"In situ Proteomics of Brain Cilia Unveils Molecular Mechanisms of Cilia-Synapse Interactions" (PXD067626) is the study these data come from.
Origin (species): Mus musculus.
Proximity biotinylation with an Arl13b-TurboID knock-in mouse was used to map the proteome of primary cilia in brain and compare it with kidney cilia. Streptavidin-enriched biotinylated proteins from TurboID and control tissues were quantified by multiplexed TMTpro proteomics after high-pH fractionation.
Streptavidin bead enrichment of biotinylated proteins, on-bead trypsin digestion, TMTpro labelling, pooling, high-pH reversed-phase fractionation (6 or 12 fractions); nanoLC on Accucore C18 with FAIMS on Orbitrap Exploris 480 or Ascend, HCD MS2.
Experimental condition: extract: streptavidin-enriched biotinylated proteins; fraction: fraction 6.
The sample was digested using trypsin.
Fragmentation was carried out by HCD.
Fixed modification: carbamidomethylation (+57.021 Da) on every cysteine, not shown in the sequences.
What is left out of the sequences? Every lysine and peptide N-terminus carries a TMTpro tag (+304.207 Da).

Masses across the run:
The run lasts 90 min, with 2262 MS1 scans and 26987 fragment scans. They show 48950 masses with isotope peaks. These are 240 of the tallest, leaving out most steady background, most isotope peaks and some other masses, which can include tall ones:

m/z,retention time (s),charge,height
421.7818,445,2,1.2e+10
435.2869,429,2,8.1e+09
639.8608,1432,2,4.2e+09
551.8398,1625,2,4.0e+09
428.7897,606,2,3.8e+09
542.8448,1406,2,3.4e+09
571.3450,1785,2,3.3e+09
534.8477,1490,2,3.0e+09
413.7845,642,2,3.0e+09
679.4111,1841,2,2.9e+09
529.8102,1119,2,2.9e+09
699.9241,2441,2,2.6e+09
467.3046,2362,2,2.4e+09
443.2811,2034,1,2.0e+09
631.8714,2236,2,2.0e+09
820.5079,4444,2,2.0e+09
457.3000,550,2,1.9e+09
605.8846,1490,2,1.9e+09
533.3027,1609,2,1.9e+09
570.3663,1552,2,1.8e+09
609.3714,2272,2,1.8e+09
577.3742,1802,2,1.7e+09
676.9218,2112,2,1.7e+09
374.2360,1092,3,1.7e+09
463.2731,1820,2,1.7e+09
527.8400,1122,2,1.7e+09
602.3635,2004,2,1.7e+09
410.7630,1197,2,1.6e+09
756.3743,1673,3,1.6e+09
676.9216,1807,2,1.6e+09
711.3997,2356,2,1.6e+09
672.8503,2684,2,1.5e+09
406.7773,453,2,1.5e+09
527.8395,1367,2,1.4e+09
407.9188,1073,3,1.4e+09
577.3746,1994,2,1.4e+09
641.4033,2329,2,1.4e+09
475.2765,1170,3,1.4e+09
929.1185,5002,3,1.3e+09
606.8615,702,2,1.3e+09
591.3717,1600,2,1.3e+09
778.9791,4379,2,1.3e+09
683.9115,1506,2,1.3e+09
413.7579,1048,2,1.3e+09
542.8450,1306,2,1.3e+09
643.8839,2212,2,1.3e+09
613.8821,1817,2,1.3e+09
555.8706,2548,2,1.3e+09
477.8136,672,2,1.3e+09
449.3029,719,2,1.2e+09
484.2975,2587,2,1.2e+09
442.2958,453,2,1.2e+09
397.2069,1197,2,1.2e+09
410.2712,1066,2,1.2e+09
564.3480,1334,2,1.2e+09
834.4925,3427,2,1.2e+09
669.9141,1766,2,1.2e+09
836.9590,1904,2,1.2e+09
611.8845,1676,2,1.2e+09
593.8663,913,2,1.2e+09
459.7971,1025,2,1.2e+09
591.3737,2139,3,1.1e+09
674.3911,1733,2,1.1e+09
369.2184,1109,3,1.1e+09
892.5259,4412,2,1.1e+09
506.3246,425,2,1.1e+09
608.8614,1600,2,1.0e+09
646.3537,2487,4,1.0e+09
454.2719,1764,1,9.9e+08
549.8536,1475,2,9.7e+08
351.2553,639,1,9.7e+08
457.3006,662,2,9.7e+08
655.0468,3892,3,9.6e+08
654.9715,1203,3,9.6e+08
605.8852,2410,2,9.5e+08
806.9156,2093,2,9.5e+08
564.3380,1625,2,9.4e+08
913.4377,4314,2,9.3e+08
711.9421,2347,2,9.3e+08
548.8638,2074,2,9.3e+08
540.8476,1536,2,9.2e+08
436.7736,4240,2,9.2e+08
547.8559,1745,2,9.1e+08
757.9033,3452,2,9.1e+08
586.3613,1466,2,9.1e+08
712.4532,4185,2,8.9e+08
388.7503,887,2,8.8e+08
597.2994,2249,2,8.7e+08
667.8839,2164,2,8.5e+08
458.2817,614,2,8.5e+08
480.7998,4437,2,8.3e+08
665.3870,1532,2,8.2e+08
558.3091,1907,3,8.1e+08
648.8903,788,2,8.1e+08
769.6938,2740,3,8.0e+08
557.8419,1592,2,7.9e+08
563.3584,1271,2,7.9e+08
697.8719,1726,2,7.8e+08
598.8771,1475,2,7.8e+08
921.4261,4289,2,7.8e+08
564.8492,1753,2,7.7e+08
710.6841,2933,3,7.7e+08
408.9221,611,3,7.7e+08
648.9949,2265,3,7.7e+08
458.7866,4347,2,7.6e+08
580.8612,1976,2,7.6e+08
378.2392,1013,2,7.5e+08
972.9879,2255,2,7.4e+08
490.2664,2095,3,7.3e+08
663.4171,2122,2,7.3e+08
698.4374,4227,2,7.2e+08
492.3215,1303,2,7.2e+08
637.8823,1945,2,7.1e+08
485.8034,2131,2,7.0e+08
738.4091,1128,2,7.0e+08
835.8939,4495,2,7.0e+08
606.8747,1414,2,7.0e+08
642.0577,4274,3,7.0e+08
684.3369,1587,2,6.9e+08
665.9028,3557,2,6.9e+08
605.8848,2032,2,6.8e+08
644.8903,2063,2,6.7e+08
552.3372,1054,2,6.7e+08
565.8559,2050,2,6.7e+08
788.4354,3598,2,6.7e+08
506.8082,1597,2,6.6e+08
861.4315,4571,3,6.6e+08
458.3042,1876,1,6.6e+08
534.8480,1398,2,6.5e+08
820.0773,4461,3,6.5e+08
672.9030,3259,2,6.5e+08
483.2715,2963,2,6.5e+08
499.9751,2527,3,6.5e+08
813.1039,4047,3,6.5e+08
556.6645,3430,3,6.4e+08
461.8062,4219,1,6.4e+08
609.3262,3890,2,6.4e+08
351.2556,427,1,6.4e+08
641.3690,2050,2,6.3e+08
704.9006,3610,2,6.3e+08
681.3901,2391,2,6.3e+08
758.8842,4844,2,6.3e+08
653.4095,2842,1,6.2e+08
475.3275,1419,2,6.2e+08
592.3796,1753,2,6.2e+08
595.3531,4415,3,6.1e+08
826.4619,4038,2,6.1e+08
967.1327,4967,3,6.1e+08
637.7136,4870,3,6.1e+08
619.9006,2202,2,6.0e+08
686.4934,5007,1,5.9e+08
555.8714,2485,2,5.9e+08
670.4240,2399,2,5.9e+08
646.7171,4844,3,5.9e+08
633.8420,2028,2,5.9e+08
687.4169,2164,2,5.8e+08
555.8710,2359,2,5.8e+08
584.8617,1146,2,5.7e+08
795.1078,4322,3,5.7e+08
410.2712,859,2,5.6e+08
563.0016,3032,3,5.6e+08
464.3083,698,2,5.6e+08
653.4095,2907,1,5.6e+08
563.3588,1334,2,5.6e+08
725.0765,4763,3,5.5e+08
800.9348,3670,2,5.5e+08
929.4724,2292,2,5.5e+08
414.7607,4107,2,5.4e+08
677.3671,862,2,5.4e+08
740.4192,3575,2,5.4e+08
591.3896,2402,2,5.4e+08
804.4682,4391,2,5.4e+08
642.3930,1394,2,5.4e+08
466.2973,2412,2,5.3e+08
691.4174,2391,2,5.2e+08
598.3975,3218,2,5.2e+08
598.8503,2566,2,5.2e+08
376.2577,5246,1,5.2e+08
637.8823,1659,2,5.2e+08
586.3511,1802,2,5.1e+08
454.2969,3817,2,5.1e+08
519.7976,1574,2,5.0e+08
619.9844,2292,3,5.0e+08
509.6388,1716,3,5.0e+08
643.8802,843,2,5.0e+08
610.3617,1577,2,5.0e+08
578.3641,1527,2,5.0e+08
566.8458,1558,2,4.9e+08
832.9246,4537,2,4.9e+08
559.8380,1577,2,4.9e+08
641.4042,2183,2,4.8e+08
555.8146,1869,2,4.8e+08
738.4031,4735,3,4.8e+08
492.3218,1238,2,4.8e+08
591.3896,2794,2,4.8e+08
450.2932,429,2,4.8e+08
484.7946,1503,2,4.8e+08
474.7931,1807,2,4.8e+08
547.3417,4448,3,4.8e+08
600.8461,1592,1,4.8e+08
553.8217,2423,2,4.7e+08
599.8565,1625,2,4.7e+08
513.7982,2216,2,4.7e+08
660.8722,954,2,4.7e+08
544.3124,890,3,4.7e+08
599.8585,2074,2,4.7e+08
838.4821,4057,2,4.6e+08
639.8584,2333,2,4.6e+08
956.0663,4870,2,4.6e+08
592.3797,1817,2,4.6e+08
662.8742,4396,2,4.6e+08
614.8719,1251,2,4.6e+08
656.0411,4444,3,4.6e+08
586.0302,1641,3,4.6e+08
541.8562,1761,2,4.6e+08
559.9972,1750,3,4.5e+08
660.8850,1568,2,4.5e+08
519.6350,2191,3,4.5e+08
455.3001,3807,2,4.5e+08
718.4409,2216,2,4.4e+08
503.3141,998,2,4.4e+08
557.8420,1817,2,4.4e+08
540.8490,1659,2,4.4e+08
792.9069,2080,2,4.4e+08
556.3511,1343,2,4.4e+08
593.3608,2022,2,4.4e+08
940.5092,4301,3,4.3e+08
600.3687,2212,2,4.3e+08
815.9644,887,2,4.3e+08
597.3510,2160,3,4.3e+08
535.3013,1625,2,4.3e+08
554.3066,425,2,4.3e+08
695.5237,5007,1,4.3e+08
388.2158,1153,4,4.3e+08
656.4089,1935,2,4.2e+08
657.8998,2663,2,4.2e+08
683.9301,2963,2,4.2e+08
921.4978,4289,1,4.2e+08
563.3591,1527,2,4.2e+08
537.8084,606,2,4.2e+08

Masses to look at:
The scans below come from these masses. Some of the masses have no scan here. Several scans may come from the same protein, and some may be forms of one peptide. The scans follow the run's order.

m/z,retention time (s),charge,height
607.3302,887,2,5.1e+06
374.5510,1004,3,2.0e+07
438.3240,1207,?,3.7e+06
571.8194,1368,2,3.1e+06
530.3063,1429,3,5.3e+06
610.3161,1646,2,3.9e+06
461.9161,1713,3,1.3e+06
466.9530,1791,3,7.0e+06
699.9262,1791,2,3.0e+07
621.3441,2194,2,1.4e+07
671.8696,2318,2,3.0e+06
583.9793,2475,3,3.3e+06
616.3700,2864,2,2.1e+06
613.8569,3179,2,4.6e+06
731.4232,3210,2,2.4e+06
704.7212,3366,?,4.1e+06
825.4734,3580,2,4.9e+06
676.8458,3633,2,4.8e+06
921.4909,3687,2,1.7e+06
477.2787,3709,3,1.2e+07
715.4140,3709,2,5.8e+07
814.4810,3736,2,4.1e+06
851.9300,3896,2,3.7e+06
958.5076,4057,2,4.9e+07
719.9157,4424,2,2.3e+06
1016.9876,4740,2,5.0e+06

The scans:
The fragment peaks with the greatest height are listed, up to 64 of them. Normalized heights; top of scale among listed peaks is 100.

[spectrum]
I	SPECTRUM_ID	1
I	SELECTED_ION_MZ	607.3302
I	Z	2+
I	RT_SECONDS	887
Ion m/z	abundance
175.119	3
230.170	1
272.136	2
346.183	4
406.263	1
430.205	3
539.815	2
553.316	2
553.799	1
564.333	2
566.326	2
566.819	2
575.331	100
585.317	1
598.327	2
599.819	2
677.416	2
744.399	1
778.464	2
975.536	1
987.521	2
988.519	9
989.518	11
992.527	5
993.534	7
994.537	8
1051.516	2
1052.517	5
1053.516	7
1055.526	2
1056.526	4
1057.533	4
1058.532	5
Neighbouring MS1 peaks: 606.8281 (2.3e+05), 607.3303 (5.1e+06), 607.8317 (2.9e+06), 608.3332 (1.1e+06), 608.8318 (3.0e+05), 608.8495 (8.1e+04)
Assignments:
575.33,p-64^2+
175.12,y1
677.42,b4
564.33,b3
778.46,b5
598.33,p-18^2+
272.14,y2-17
406.26,b1
744.40,y7-64
Shortlist:
* TGTLTM(ox)NR | good
From: Plasma membrane calcium-transporting ATPase 1 (Atp2b1, G5E829) (or a close relative)

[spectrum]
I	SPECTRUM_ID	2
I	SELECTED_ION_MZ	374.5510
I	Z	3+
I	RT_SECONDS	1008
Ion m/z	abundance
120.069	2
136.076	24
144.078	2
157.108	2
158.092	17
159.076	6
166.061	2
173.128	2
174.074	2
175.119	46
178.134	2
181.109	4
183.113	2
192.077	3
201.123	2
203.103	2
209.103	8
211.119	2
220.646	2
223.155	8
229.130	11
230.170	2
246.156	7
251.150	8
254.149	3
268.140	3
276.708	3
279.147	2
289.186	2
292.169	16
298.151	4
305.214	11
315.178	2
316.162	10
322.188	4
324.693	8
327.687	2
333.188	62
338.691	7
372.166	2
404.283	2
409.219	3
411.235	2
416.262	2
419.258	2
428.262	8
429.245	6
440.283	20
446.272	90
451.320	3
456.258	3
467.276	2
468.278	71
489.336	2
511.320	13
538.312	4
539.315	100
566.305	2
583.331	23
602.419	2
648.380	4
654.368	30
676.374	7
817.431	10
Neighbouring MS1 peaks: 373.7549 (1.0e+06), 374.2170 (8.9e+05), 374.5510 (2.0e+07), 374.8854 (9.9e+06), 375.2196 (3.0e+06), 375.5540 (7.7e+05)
Assignments:
539.32,b2
446.27,y4
468.28,b1
333.19,y3
175.12,y1
654.37,y6
136.08,Imm-Y
583.33,y5
440.28,a1
158.09,y1-17
292.17,y5^2+
511.32,a2
305.21,tag ion
229.13,y2-17
316.16,y3-17
209.10,int(AH)
251.15,int(HL)
223.16,int(HL-28)
428.26,y4-18
246.16,y2
676.37,b3
338.69,b3^2+
429.25,y4-17
159.08,int(SA)
322.19,int(AHL)
181.11,int(AH-28)
648.38,a3
409.22,int(AHLS)
566.31,y5-17
183.11,int(LS-18)
157.11,y1-18
327.69,y6^2+
201.12,int(LS)
173.13,int(LS-28)
315.18,y3-18
Shortlist:
* YAHLSAR | firm
From: Fascin (Fscn1, Q61553)

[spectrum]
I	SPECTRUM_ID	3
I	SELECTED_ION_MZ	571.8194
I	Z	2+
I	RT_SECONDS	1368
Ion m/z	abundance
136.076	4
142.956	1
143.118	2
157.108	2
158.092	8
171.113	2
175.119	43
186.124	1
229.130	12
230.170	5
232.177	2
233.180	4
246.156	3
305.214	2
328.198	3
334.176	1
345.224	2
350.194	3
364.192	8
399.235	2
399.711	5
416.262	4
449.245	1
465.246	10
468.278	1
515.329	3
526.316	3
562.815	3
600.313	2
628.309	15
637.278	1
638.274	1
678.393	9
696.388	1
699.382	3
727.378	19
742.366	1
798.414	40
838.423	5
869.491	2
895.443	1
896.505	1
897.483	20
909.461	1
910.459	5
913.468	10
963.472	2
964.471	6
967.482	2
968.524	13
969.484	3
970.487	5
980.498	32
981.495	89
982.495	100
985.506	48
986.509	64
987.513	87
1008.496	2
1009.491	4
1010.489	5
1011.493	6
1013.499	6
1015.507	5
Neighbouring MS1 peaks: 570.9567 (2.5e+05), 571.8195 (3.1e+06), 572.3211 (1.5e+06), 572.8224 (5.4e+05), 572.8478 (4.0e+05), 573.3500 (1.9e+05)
Assignments:
175.12,y1
798.41,b4
897.48,b5
727.38,b3
628.31,b2
968.52,b6
229.13,y2-17
465.25,b1
678.39,y6
158.09,y1-17
136.08,Imm-Y
416.26,y4
515.33,y5
562.82,p-18^2+
328.20,y3-17
699.38,a3
246.16,y2
869.49,a5
345.22,y3
600.31,a2
399.24,y4-17
305.21,tag ion
157.11,y1-18
334.18,int(YVA)
Shortlist:
* CYVAVAR | firm
From: Heat shock 70 kDa protein 4 (Hspa4, Q61316)

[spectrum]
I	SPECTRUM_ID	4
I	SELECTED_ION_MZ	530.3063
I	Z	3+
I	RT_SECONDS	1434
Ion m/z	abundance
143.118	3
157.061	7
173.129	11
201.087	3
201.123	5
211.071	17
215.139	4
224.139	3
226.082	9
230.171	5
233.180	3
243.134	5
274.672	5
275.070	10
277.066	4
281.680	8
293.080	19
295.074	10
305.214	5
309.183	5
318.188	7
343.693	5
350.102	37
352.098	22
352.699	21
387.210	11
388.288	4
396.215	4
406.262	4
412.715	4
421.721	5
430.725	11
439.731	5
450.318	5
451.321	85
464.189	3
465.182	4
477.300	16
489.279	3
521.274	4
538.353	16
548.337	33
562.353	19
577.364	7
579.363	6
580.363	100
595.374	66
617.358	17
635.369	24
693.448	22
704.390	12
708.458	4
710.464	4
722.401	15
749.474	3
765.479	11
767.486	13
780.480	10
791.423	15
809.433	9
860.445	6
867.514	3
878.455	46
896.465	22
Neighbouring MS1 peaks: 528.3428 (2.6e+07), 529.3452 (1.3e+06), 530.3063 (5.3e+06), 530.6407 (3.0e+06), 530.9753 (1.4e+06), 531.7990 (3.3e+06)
Assignments:
580.36,y2
451.32,y1
878.46,b7-18
548.34,b3
635.37,b4
693.45,y3
896.47,b7
562.35,y2-18
617.36,b4-18
477.30,b2
722.40,b5
791.42,b6-18
704.39,b5-18
173.13,int(SL-28)
780.48,y4
809.43,b6
281.68,y2-18^2+
243.13,int(LE)
305.21,tag ion
201.12,int(SL)
215.14,int(LE-28)
406.26,b1
867.51,y5
Shortlist:
* TAASSSSLEK | firm
From: Actin, cytoplasmic 2 (Actg1, P63260) (or a close relative)

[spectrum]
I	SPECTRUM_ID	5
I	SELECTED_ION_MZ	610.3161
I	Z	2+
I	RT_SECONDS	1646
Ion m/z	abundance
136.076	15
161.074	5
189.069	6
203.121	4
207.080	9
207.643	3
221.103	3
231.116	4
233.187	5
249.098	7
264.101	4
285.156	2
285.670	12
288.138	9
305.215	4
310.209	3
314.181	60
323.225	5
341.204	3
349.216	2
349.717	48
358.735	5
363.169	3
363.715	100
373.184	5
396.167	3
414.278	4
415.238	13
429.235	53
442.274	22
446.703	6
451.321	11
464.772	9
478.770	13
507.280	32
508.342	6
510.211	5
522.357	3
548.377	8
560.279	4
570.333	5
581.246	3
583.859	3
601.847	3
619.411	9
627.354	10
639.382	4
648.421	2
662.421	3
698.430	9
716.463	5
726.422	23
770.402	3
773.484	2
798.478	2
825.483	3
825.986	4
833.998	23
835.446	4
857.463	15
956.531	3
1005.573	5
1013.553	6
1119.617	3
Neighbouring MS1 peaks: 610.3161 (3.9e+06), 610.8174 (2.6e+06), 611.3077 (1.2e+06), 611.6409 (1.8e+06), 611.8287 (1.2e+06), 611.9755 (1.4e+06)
Assignments:
363.72,b4^2+
429.24,b5^2+
507.28,b7^2+
726.42,b4
442.27,b1
857.46,b5
478.77,b6^2+
627.35,b3
207.08,y2
288.14,int(GVM)
698.43,a4
1013.55,b7
189.07,y2-18
570.33,b2
305.22,tag ion
231.12,int(VM)
414.28,a1
203.12,int(VM-28)
264.10,y3
956.53,b6
363.17,y4
285.16,int(QGV)
Shortlist:
* HQGVMVGMG | firm
From: Actin, cytoplasmic 2 (Actg1, P63260) (or a close relative)

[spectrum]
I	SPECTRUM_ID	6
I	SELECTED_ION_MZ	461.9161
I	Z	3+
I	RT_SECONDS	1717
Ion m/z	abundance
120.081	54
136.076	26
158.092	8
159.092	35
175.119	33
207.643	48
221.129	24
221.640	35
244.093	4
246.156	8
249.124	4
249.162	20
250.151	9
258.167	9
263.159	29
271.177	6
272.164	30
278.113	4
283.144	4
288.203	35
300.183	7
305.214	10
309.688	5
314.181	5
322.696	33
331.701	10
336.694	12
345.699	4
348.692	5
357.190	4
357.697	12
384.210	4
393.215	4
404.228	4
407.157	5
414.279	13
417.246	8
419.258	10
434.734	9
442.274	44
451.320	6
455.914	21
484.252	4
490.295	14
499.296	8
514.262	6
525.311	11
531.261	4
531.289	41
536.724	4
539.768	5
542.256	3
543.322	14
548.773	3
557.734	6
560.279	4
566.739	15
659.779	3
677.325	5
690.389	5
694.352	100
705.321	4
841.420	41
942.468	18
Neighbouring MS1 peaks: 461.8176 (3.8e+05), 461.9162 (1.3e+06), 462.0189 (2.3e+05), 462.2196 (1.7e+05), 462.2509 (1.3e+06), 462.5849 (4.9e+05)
Assignments:
694.35,y5
120.08,Imm-F
442.27,b1
841.42,y6
531.29,y4
221.64,b1^2+
288.20,y2
175.12,y1
272.16,b2^2+
263.16,b2-18^2+
136.08,Imm-Y
221.13,int(TF-28)
455.91,p-18^3+
942.47,y7
543.32,b2
414.28,a1
336.69,b3-18^2+
525.31,b2-18
305.21,tag ion
158.09,y1-17
417.25,y3
514.26,y4-17
271.18,y2-17
690.39,b3
539.77,b6-18^2+
677.33,y5-17
407.16,int(YNE)
345.70,b3^2+
249.12,int(TF)
278.11,int(YN)
244.09,int(NE)
484.25,b5^2+
548.77,b6^2+
Shortlist:
* HTFYNELR | firm
From: Actin, cytoplasmic 2 (Actg1, P63260) (or a close relative)

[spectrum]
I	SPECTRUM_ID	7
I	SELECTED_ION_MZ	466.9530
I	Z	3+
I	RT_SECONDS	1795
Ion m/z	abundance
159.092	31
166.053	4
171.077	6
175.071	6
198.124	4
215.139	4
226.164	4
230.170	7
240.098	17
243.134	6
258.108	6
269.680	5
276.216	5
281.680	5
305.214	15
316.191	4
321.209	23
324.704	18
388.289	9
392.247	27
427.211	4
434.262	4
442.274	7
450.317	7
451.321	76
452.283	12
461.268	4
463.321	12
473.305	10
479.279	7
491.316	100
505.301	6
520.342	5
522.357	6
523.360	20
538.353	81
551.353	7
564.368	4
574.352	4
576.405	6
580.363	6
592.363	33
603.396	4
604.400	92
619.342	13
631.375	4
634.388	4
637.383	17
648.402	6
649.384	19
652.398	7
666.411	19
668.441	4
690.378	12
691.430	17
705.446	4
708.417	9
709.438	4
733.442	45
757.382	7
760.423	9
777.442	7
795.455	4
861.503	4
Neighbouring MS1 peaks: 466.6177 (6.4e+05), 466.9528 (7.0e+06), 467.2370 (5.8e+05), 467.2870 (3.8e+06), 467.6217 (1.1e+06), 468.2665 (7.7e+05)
Assignments:
491.32,b2
604.40,b3
538.35,y2
451.32,y1
733.44,b4
392.25,b1
649.38,y3-17
666.41,y3
324.70,y3-18^2+
240.10,int(EQ-18)
305.21,tag ion
463.32,a2
473.31,b2-18
777.44,y4-18
576.41,a3
243.13,int(LE)
258.11,int(EQ)
648.40,y3-18
269.68,y2^2+
520.34,y2-18
861.50,b5
215.14,int(LE-28)
705.45,a4
226.16,y1^2+
795.46,y4
Shortlist:
* SVLEQSK | good
From: Heat shock 70 kDa protein 4 (Hspa4, Q61316)

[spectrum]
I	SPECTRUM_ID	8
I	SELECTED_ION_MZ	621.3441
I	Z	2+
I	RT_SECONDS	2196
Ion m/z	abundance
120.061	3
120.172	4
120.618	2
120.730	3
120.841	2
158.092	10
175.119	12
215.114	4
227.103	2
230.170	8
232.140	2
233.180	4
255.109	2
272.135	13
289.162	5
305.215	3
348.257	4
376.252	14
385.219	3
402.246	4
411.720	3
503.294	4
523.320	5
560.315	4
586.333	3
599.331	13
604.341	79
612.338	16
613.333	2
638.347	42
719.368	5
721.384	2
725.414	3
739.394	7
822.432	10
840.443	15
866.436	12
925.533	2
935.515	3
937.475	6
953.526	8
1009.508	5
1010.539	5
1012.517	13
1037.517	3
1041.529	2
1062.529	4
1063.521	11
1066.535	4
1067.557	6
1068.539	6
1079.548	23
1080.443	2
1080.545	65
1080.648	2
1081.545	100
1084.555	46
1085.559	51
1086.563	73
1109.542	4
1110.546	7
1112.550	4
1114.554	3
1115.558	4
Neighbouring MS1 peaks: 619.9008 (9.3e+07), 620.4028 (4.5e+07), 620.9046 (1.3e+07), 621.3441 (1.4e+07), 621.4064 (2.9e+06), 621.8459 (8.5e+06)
Assignments:
604.34,y6
638.35,b3
612.34,p-18^2+
840.44,b5
376.25,b1
272.14,y3-17
175.12,y1
866.44,y8
158.09,y1-17
822.43,b5-18
953.53,b6
739.39,b4
523.32,b2
289.16,y3
719.37,y7
1010.54,b7
503.29,y5
348.26,a1
402.25,y4
215.11,y2-17
935.52,b6-18
305.22,tag ion
385.22,y4-17
586.33,y6-18
925.53,a6
232.14,y2
721.38,b4-18
Shortlist:
* AFDTTLGGR | firm
From: Heat shock 70 kDa protein 4 (Hspa4, Q61316)

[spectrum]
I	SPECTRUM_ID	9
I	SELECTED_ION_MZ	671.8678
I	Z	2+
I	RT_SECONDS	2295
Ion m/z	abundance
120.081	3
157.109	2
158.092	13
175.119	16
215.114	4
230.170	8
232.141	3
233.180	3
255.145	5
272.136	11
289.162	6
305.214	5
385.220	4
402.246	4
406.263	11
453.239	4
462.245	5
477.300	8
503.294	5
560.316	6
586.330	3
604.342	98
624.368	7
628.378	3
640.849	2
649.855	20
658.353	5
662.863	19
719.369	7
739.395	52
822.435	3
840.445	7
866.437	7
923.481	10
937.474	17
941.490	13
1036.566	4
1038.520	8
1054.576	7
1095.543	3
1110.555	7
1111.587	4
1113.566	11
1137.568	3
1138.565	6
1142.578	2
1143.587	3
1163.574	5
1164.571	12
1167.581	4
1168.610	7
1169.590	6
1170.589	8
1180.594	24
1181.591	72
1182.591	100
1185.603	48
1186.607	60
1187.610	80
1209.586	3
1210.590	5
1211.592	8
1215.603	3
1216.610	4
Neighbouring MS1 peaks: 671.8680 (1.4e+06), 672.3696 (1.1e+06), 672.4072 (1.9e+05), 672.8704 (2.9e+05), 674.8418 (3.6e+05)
Compared with scan 8, the neutral mass is about 101.05 Da heavier. Recurring here: scan 8's y1, y2, y3, y4, y5, y6, y7 and y8. Shifted by that mass: scan 8's b1 to 477.30 (b2 here), b2 to 624.37 (b3 here), b3 to 739.40 (b4 here), b4 to 840.45 (b5 here), b5 to 941.49 (b6 here).
Assignments:
604.34,y6
739.40,b4
662.86,p-18^2+
937.47,y9
175.12,y1
941.49,b6
158.09,y1-17
272.14,y3-17
406.26,b1
923.48,b6-18
477.30,b2
840.45,b5
866.44,y8
1054.58,b7
1168.61,b9
719.37,y7
624.37,b3
289.16,y3
305.21,tag ion
503.29,y5
385.22,y4-17
402.25,y4
215.11,y2-17
1111.59,b8
1036.57,b7-18
586.33,y6-18
822.44,b5-18
232.14,y2
120.08,Imm-F
157.11,y1-18
Shortlist:
* TAFDTTLGGR | firm
From: Heat shock 70 kDa protein 4 (Hspa4, Q61316)

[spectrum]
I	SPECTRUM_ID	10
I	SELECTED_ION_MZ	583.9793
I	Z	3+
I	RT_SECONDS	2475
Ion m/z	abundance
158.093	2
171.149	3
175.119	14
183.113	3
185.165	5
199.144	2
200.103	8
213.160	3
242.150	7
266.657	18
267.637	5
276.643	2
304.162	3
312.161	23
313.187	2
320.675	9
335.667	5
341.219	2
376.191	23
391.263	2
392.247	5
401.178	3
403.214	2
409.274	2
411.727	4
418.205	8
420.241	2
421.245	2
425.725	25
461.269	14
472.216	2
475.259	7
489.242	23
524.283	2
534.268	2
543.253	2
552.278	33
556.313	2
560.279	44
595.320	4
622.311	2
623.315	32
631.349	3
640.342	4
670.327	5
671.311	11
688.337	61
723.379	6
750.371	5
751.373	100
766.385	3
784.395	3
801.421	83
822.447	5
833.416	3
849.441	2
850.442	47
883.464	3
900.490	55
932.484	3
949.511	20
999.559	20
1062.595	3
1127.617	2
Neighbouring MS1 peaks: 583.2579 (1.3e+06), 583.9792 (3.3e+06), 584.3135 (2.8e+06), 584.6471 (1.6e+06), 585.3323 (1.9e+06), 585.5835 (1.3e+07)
Assignments:
751.37,b4
801.42,y7
688.34,y6
900.49,y8
850.44,b5
560.28,y5
552.28,b2
623.32,b3
489.24,y4
999.56,y9
949.51,b6
175.12,y1
671.31,y6-17
200.10,int(AQ)
418.21,y3
242.15,int(LQ)
723.38,a4
185.17,int(VL-28)
335.67,y6-18^2+
670.33,y6-18
822.45,a5
392.25,b1
595.32,a3
1062.60,b7
883.46,y8-17
304.16,y2
401.18,y3-17
171.15,int(VV-28)
833.42,b5-17
213.16,int(VL)
932.48,b6-17
784.40,y7-17
313.19,int(LQA)
472.22,y4-17
534.27,b2-18
543.25,y5-17
199.14,int(VV)
1127.62,y10
341.22,int(VLQ)
524.28,a2
158.09,y1-17
Shortlist:
* SCAQVVLQAANER | firm
From: Fascin (Fscn1, Q61553)

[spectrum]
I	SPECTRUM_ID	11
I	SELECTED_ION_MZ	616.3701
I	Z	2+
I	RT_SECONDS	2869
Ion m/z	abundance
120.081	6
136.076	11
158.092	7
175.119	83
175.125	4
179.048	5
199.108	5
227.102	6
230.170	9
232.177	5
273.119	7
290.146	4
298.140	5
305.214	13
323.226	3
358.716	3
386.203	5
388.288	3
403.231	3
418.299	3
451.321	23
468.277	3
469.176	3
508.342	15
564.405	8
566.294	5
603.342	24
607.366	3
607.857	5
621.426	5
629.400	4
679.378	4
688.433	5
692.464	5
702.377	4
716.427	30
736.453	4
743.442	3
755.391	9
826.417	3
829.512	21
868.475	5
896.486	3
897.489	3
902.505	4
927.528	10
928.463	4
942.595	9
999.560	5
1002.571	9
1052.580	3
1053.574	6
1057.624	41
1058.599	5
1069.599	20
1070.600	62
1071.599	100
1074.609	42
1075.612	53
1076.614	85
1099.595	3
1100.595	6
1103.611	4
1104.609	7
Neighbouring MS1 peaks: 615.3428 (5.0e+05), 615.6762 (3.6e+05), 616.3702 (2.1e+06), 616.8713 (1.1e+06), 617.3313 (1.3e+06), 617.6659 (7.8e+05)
Assignments:
175.12,y1
1057.62,b7
716.43,b4
603.34,b3
829.51,b5
305.21,tag ion
942.60,b6
158.09,y1-17
273.12,y2-17
607.86,p-17^2+
688.43,a4
386.20,y3-17
290.15,y2
629.40,y5
403.23,y3
607.37,p-18^2+
743.44,y6
Shortlist:
* PSNILLDR | firm
From: Dual specificity mitogen-activated protein kinase kinase 4 (Map2k4, P47809)

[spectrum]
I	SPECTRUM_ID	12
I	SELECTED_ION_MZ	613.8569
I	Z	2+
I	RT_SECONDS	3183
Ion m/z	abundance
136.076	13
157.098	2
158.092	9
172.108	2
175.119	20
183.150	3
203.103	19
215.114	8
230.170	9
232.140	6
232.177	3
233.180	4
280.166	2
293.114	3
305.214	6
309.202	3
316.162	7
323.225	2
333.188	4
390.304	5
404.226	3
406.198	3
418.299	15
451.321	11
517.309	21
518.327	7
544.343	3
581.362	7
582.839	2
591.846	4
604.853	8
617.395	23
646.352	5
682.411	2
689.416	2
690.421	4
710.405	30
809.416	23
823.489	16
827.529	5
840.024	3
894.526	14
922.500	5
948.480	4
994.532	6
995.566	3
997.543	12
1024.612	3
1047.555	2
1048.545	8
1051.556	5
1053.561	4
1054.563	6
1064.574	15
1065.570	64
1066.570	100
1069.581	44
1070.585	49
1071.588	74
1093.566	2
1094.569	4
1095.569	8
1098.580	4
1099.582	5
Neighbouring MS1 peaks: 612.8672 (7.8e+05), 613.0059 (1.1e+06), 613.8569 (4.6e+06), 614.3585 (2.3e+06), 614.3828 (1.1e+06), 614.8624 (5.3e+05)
Assignments:
710.41,b3
809.42,y7
517.31,y5
175.12,y1
823.49,b4
418.30,b1
894.53,b5
136.08,Imm-Y
158.09,y1-17
215.11,y2-17
604.85,p-18^2+
581.36,b2
316.16,y3-17
305.21,tag ion
232.14,y2
390.30,a1
646.35,y6
333.19,y3
995.57,b6
404.23,y4
406.20,int(YEL)
682.41,a3
Shortlist:
* LYELATGR | firm
From: Dual specificity mitogen-activated protein kinase kinase 4 (Map2k4, P47809)

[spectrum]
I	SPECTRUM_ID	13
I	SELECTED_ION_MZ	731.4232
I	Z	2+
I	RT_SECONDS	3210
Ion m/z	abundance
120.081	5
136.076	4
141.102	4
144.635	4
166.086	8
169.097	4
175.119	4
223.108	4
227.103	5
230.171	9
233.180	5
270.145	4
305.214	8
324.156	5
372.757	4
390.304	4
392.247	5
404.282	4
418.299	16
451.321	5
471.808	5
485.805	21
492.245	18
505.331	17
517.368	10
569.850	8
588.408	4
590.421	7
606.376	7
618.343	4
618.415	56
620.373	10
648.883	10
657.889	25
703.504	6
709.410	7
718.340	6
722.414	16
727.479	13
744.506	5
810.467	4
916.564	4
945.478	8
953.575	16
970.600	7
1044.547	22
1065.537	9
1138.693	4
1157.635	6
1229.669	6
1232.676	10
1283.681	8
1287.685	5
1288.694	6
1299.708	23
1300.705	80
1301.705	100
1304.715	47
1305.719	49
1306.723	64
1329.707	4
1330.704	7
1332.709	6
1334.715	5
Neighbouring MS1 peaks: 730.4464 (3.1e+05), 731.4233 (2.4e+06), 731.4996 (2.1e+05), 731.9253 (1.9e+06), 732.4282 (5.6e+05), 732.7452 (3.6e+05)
Assignments:
1044.55,y10
485.81,b6^2+
492.25,y5
418.30,b1
953.58,b6-17
722.41,p-18^2+
727.48,b4-17
517.37,b2
620.37,b9^2+
648.88,b10^2+
945.48,y9
305.21,tag ion
166.09,y1
569.85,b8^2+
970.60,b6
718.34,y7
120.08,Imm-F
744.51,b4
324.16,y3
390.30,a1
223.11,y2
588.41,b3
1138.69,b8
270.15,int(PAT)
Shortlist:
* LVARPEPATGF | firm
From: Fascin (Fscn1, Q61553)

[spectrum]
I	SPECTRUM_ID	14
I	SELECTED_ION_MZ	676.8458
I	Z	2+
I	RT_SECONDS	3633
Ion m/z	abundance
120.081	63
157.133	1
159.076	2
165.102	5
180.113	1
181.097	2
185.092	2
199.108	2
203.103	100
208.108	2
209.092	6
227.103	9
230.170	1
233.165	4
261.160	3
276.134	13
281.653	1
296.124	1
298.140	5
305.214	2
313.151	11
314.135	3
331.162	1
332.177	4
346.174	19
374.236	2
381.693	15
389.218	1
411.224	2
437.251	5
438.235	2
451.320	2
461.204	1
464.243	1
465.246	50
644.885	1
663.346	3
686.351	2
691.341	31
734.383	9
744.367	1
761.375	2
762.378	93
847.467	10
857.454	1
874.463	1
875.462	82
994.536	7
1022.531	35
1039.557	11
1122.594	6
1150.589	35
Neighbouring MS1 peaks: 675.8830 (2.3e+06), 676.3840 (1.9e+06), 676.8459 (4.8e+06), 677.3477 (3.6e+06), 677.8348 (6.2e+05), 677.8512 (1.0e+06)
Assignments:
203.10,y2
762.38,b4
875.46,b5
120.08,Imm-F
465.25,b1
1022.53,b6
1150.59,b7
691.34,b3
276.13,int(FQ)
313.15,y3-18
847.47,a5
227.10,int(PE)
734.38,a4
994.54,a6
1122.59,a7
209.09,int(PE-18)
298.14,int(PEA)
437.25,a1
233.17,int(LF-28)
663.35,a3
314.14,y3-17
261.16,int(LF)
199.11,int(PE-28)
686.35,int(PEALFQ)
185.09,y2-18
305.21,tag ion
411.22,int(PEAL)
331.16,y3
389.22,int(LFQ)
857.45,b5-18
744.37,b4-18
461.20,y4-17
Shortlist:
* CPEALFQPS | tentative
* CPEAIFQPS | tentative
Mass alone cannot separate the I and L versions.
From: Actin, cytoplasmic 2 (Actg1, P63260) (or a close relative)

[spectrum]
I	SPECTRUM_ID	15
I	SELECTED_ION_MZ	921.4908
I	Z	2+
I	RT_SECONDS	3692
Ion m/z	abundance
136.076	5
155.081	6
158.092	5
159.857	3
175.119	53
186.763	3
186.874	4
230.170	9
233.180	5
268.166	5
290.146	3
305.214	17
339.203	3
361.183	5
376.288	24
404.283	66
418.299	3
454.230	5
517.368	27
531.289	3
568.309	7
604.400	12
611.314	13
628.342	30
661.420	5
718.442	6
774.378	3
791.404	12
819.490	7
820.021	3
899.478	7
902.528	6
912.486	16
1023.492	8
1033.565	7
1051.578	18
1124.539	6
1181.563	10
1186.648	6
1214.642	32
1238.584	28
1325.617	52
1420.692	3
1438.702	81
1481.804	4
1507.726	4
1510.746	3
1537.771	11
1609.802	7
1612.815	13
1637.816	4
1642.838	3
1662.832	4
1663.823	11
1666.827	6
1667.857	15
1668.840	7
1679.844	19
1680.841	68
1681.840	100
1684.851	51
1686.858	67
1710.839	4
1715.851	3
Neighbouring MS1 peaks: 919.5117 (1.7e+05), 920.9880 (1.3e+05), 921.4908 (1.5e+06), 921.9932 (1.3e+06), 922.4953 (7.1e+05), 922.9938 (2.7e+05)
Assignments:
1438.70,y14
404.28,b1
175.12,y1
1325.62,y13
1214.64,b9
628.34,y6
1238.58,y12
517.37,b2
376.29,a1
1051.58,b8
305.21,tag ion
912.49,p-18^2+
1667.86,b14
611.31,y6-17
791.40,y7
604.40,b3
1181.56,y11
1023.49,y9
1033.57,b8-18
819.49,b6
1186.65,a9
1124.54,y10
155.08,int(PG)
718.44,b5
902.53,b7-18
661.42,b4
454.23,int(PGIAD)
361.18,y3
158.09,y1-17
136.08,Imm-Y
268.17,int(PGI)
1481.80,b12
290.15,y2
339.20,int(PGIA)
774.38,y7-17
531.29,y5
1420.69,y14-18
Shortlist:
* VLSGGTTMYPGIADR | tentative
* VLSGGTTMYPGLADR | tentative
Mass alone cannot separate the I and L versions.
From: Actin, cytoplasmic 2 (Actg1, P63260) (or a close relative)

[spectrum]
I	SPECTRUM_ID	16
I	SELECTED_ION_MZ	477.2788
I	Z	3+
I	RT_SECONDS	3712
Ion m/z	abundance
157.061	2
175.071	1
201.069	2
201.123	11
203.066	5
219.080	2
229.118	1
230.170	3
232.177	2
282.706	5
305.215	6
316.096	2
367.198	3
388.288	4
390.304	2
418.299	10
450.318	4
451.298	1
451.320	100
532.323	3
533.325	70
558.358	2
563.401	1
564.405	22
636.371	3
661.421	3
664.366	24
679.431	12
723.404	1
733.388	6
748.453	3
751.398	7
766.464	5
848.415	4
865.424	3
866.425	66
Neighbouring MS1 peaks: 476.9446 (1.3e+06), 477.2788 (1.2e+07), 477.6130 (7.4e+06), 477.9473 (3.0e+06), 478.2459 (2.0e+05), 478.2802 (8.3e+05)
Assignments:
451.32,y1
533.33,b2
866.43,b5
664.37,b3
564.41,y2
679.43,y3
201.12,int(DL-28)
418.30,b1
751.40,b4
305.22,tag ion
733.39,b4-18
282.71,y2^2+
203.07,int(SD)
766.46,y4
848.42,b5-18
661.42,y3-18
748.45,y4-18
636.37,a3
219.08,int(MS)
390.30,a1
201.07,int(MS-18)
723.40,a4
229.12,int(DL)
175.07,int(SD-28)
Shortlist:
* LDMSDLK | firm
From: Stearoyl-CoA desaturase 2 (Scd2, P13011) (or a close relative)

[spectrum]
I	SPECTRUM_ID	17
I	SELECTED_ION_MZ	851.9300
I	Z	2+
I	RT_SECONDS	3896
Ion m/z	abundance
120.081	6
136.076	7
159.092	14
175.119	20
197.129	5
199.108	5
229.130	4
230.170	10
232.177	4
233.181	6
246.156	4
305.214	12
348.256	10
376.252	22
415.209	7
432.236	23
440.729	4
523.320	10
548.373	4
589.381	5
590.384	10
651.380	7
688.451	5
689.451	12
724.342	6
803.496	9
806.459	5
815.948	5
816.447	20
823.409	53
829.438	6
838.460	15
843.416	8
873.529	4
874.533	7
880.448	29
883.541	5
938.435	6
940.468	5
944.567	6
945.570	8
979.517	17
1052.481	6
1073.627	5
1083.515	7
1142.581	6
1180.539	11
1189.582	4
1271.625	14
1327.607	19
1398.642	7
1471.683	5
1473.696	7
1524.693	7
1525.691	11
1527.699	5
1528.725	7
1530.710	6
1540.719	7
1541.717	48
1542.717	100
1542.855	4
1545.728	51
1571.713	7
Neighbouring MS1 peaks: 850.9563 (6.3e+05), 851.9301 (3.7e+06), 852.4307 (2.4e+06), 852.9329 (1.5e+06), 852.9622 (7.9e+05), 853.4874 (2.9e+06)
Assignments:
823.41,y6
880.45,b5
432.24,y3
376.25,b1
175.12,y1
1327.61,y10
979.52,b6
1271.63,b8
159.09,Imm-W
305.21,tag ion
1180.54,y9
523.32,b2
348.26,a1
843.42,p-17^2+
136.08,Imm-Y
415.21,y3-17
651.38,b3
1142.58,b7
120.08,Imm-F
1052.48,y8
938.44,y7
724.34,y5
229.13,y2-17
246.16,y2
Shortlist:
* AFQNDVYEWAR | firm
From: Stearoyl-CoA desaturase 2 (Scd2, P13011) (or a close relative)

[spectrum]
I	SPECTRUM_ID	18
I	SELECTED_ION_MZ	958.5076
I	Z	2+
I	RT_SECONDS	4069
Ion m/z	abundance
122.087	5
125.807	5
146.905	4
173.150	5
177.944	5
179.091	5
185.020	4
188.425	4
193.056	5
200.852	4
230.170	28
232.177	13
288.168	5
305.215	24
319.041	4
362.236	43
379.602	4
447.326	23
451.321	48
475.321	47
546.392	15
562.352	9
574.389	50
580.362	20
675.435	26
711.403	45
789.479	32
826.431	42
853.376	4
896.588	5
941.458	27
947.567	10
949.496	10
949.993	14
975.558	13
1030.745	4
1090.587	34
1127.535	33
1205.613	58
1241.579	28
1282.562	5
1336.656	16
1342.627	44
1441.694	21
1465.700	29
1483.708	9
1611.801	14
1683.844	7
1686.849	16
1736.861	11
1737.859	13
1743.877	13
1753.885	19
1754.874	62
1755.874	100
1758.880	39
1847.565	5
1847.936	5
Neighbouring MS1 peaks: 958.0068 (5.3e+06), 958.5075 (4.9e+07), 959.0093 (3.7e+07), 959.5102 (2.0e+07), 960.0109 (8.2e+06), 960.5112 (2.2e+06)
Assignments:
1205.61,b8
574.39,b3
451.32,y1
475.32,b2
711.40,y3
1342.63,y8
362.24,b1
826.43,y4
1090.59,b7
1127.54,y6
789.48,b5
1465.70,b10
1241.58,y7
941.46,y5
675.44,b4
305.22,tag ion
447.33,a2
1441.69,y9
580.36,y2
1336.66,b9
546.39,a3
949.99,p-17^2+
975.56,b6
949.50,p-18^2+
947.57,a6
562.35,y2-18
Shortlist:
* GIVTNWDDMEK | firm
From: Actin, cytoplasmic 2 (Actg1, P63260) (or a close relative)

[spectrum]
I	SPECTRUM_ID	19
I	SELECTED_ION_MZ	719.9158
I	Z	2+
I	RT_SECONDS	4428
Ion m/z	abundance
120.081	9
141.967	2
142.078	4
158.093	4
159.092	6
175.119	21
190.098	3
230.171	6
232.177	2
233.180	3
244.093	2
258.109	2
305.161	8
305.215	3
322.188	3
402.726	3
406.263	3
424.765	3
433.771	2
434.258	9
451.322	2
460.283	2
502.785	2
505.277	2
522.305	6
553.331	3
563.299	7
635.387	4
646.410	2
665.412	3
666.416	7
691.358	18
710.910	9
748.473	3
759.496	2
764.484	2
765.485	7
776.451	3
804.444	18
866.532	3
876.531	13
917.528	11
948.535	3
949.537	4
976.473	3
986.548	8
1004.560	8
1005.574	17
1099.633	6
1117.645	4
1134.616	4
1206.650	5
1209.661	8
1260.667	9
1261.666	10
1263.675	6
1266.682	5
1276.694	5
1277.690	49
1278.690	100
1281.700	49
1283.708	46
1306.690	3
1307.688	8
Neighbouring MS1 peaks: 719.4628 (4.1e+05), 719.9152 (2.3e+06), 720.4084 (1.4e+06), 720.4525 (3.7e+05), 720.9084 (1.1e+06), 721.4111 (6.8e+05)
Assignments:
175.12,y1
804.44,b4
691.36,b3
1005.57,y8
876.53,y7
917.53,b5
710.91,p-18^2+
120.08,Imm-F
434.26,b1
1004.56,b6
305.16,y2-17
986.55,b6-18
563.30,b2
1099.63,b7-18
522.31,y4
635.39,y5
158.09,y1-17
1117.65,b7
322.19,y2
748.47,y6
776.45,a4
305.22,tag ion
406.26,a1
505.28,y4-17
Shortlist:
* EEQIISLFR | firm
From: Endoribonuclease LACTB2 (Lactb2, Q99KR3)

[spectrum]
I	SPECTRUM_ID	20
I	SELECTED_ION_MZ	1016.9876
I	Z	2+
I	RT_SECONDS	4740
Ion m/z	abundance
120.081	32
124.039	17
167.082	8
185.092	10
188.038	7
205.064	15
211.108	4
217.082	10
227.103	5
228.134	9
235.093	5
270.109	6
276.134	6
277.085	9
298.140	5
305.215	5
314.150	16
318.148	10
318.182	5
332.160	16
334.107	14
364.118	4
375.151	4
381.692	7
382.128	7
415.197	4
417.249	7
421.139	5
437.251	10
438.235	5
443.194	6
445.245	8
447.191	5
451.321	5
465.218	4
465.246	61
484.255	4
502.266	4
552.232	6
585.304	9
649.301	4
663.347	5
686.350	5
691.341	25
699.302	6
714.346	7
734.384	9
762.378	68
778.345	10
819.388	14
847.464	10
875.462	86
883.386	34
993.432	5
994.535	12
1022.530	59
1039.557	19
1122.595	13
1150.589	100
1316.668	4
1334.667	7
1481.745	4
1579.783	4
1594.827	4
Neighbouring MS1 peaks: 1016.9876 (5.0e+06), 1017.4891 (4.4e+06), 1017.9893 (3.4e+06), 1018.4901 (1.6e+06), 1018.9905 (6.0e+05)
Assignments:
1150.59,b7
875.46,b5
762.38,b4
465.25,b1
1022.53,b6
883.39,y8
120.08,Imm-F
691.34,b3
332.16,int(PSF)
314.15,int(PSF-18)
205.06,int(GM(ox))
334.11,int(GM(ox)E)
819.39,y8-64
1122.60,a7
994.54,a6
217.08,y2-18
437.25,a1
185.09,int(PS)
318.15,int(LGM(ox))
847.46,a5
277.09,int(M(ox)E)
734.38,a4
445.25,int(PSFL)
167.08,int(PS-18)
1334.67,b9
382.13,y3
276.13,int(FQ)
699.30,y6
552.23,y5
298.14,int(PEA)
686.35,int(PEALFQ)
663.35,a3
227.10,int(PE)
318.18,int(FLG)
447.19,int(LGM(ox)E)
305.22,tag ion
993.43,y9-18
421.14,y4-18
235.09,y2
375.15,y4-64
364.12,y3-18
502.27,int(PSFLG)
1594.83,b11
1481.75,b10
649.30,int(PSFLGM(ox))
465.22,int(FLGM(ox))
1316.67,b9-18
Shortlist:
* CPEALFQPSFLGM(ox)ES | firm
From: Actin, cytoplasmic 2 (Actg1, P63260) (or a close relative)

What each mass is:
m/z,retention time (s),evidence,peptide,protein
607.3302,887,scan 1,TGTLTM(ox)NR,Atp2b1 (or a close relative)
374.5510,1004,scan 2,YAHLSAR,Fscn1
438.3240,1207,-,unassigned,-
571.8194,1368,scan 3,CYVAVAR,Hspa4
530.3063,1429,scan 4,TAASSSSLEK,Actg1 (or a close relative)
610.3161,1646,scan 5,HQGVMVGMG,Actg1 (or a close relative)
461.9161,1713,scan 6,HTFYNELR,Actg1 (or a close relative)
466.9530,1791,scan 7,SVLEQSK,Hspa4
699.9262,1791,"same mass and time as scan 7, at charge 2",SVLEQSK,Hspa4
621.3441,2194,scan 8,AFDTTLGGR,Hspa4
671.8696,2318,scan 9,TAFDTTLGGR,Hspa4
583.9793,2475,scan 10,SCAQVVLQAANER,Fscn1
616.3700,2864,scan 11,PSNILLDR,Map2k4
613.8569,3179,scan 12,LYELATGR,Map2k4
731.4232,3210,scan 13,LVARPEPATGF,Fscn1
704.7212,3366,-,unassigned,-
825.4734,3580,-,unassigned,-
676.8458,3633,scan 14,CPEALFQPS (I or L uncertain),Actg1 (or a close relative)
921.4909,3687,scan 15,VLSGGTTMYPGIADR (I or L uncertain),Actg1 (or a close relative)
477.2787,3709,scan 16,LDMSDLK,Scd2 (or a close relative)
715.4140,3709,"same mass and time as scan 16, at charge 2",LDMSDLK,Scd2 (or a close relative)
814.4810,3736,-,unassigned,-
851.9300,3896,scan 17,AFQNDVYEWAR,Scd2 (or a close relative)
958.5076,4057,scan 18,GIVTNWDDMEK,Actg1 (or a close relative)
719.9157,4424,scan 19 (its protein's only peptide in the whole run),EEQIISLFR,Lactb2 (rests on one peptide)
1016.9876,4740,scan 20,CPEALFQPSFLGM(ox)ES,Actg1 (or a close relative)

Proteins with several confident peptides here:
- Scans 2, 10 and 13: 3 peptides of Fascin (Fscn1, Q61553). These scans cover residues 152-158, 202-212 and 259-271 of its 493 residues.
- Scans 3, 7, 8 and 9: 4 peptides of Heat shock 70 kDa protein 4 (Hspa4, Q61316). These scans cover residues 13-19, 225-234 and 323-329 of its 841 residues.
- Scans 4, 5, 6, 14, 15, 18 and 20: 7 peptides of Actin, cytoplasmic 2 (Actg1, P63260). These scans cover residues 40-48, 74-84, 88-95, 229-238, 257-271 and 298-312 of its 375 residues. Each could also come from a close relative.
- Scans 11 and 12: 2 peptides of Dual specificity mitogen-activated protein kinase kinase 4 (Map2k4, P47809). These scans cover residues 230-237 and 295-302 of its 397 residues.
- Scans 16 and 17: 2 peptides of Stearoyl-CoA desaturase 2 (Scd2, P13011). These scans cover residues 144-154 and 199-205 of its 358 residues. Each could also come from a close relative.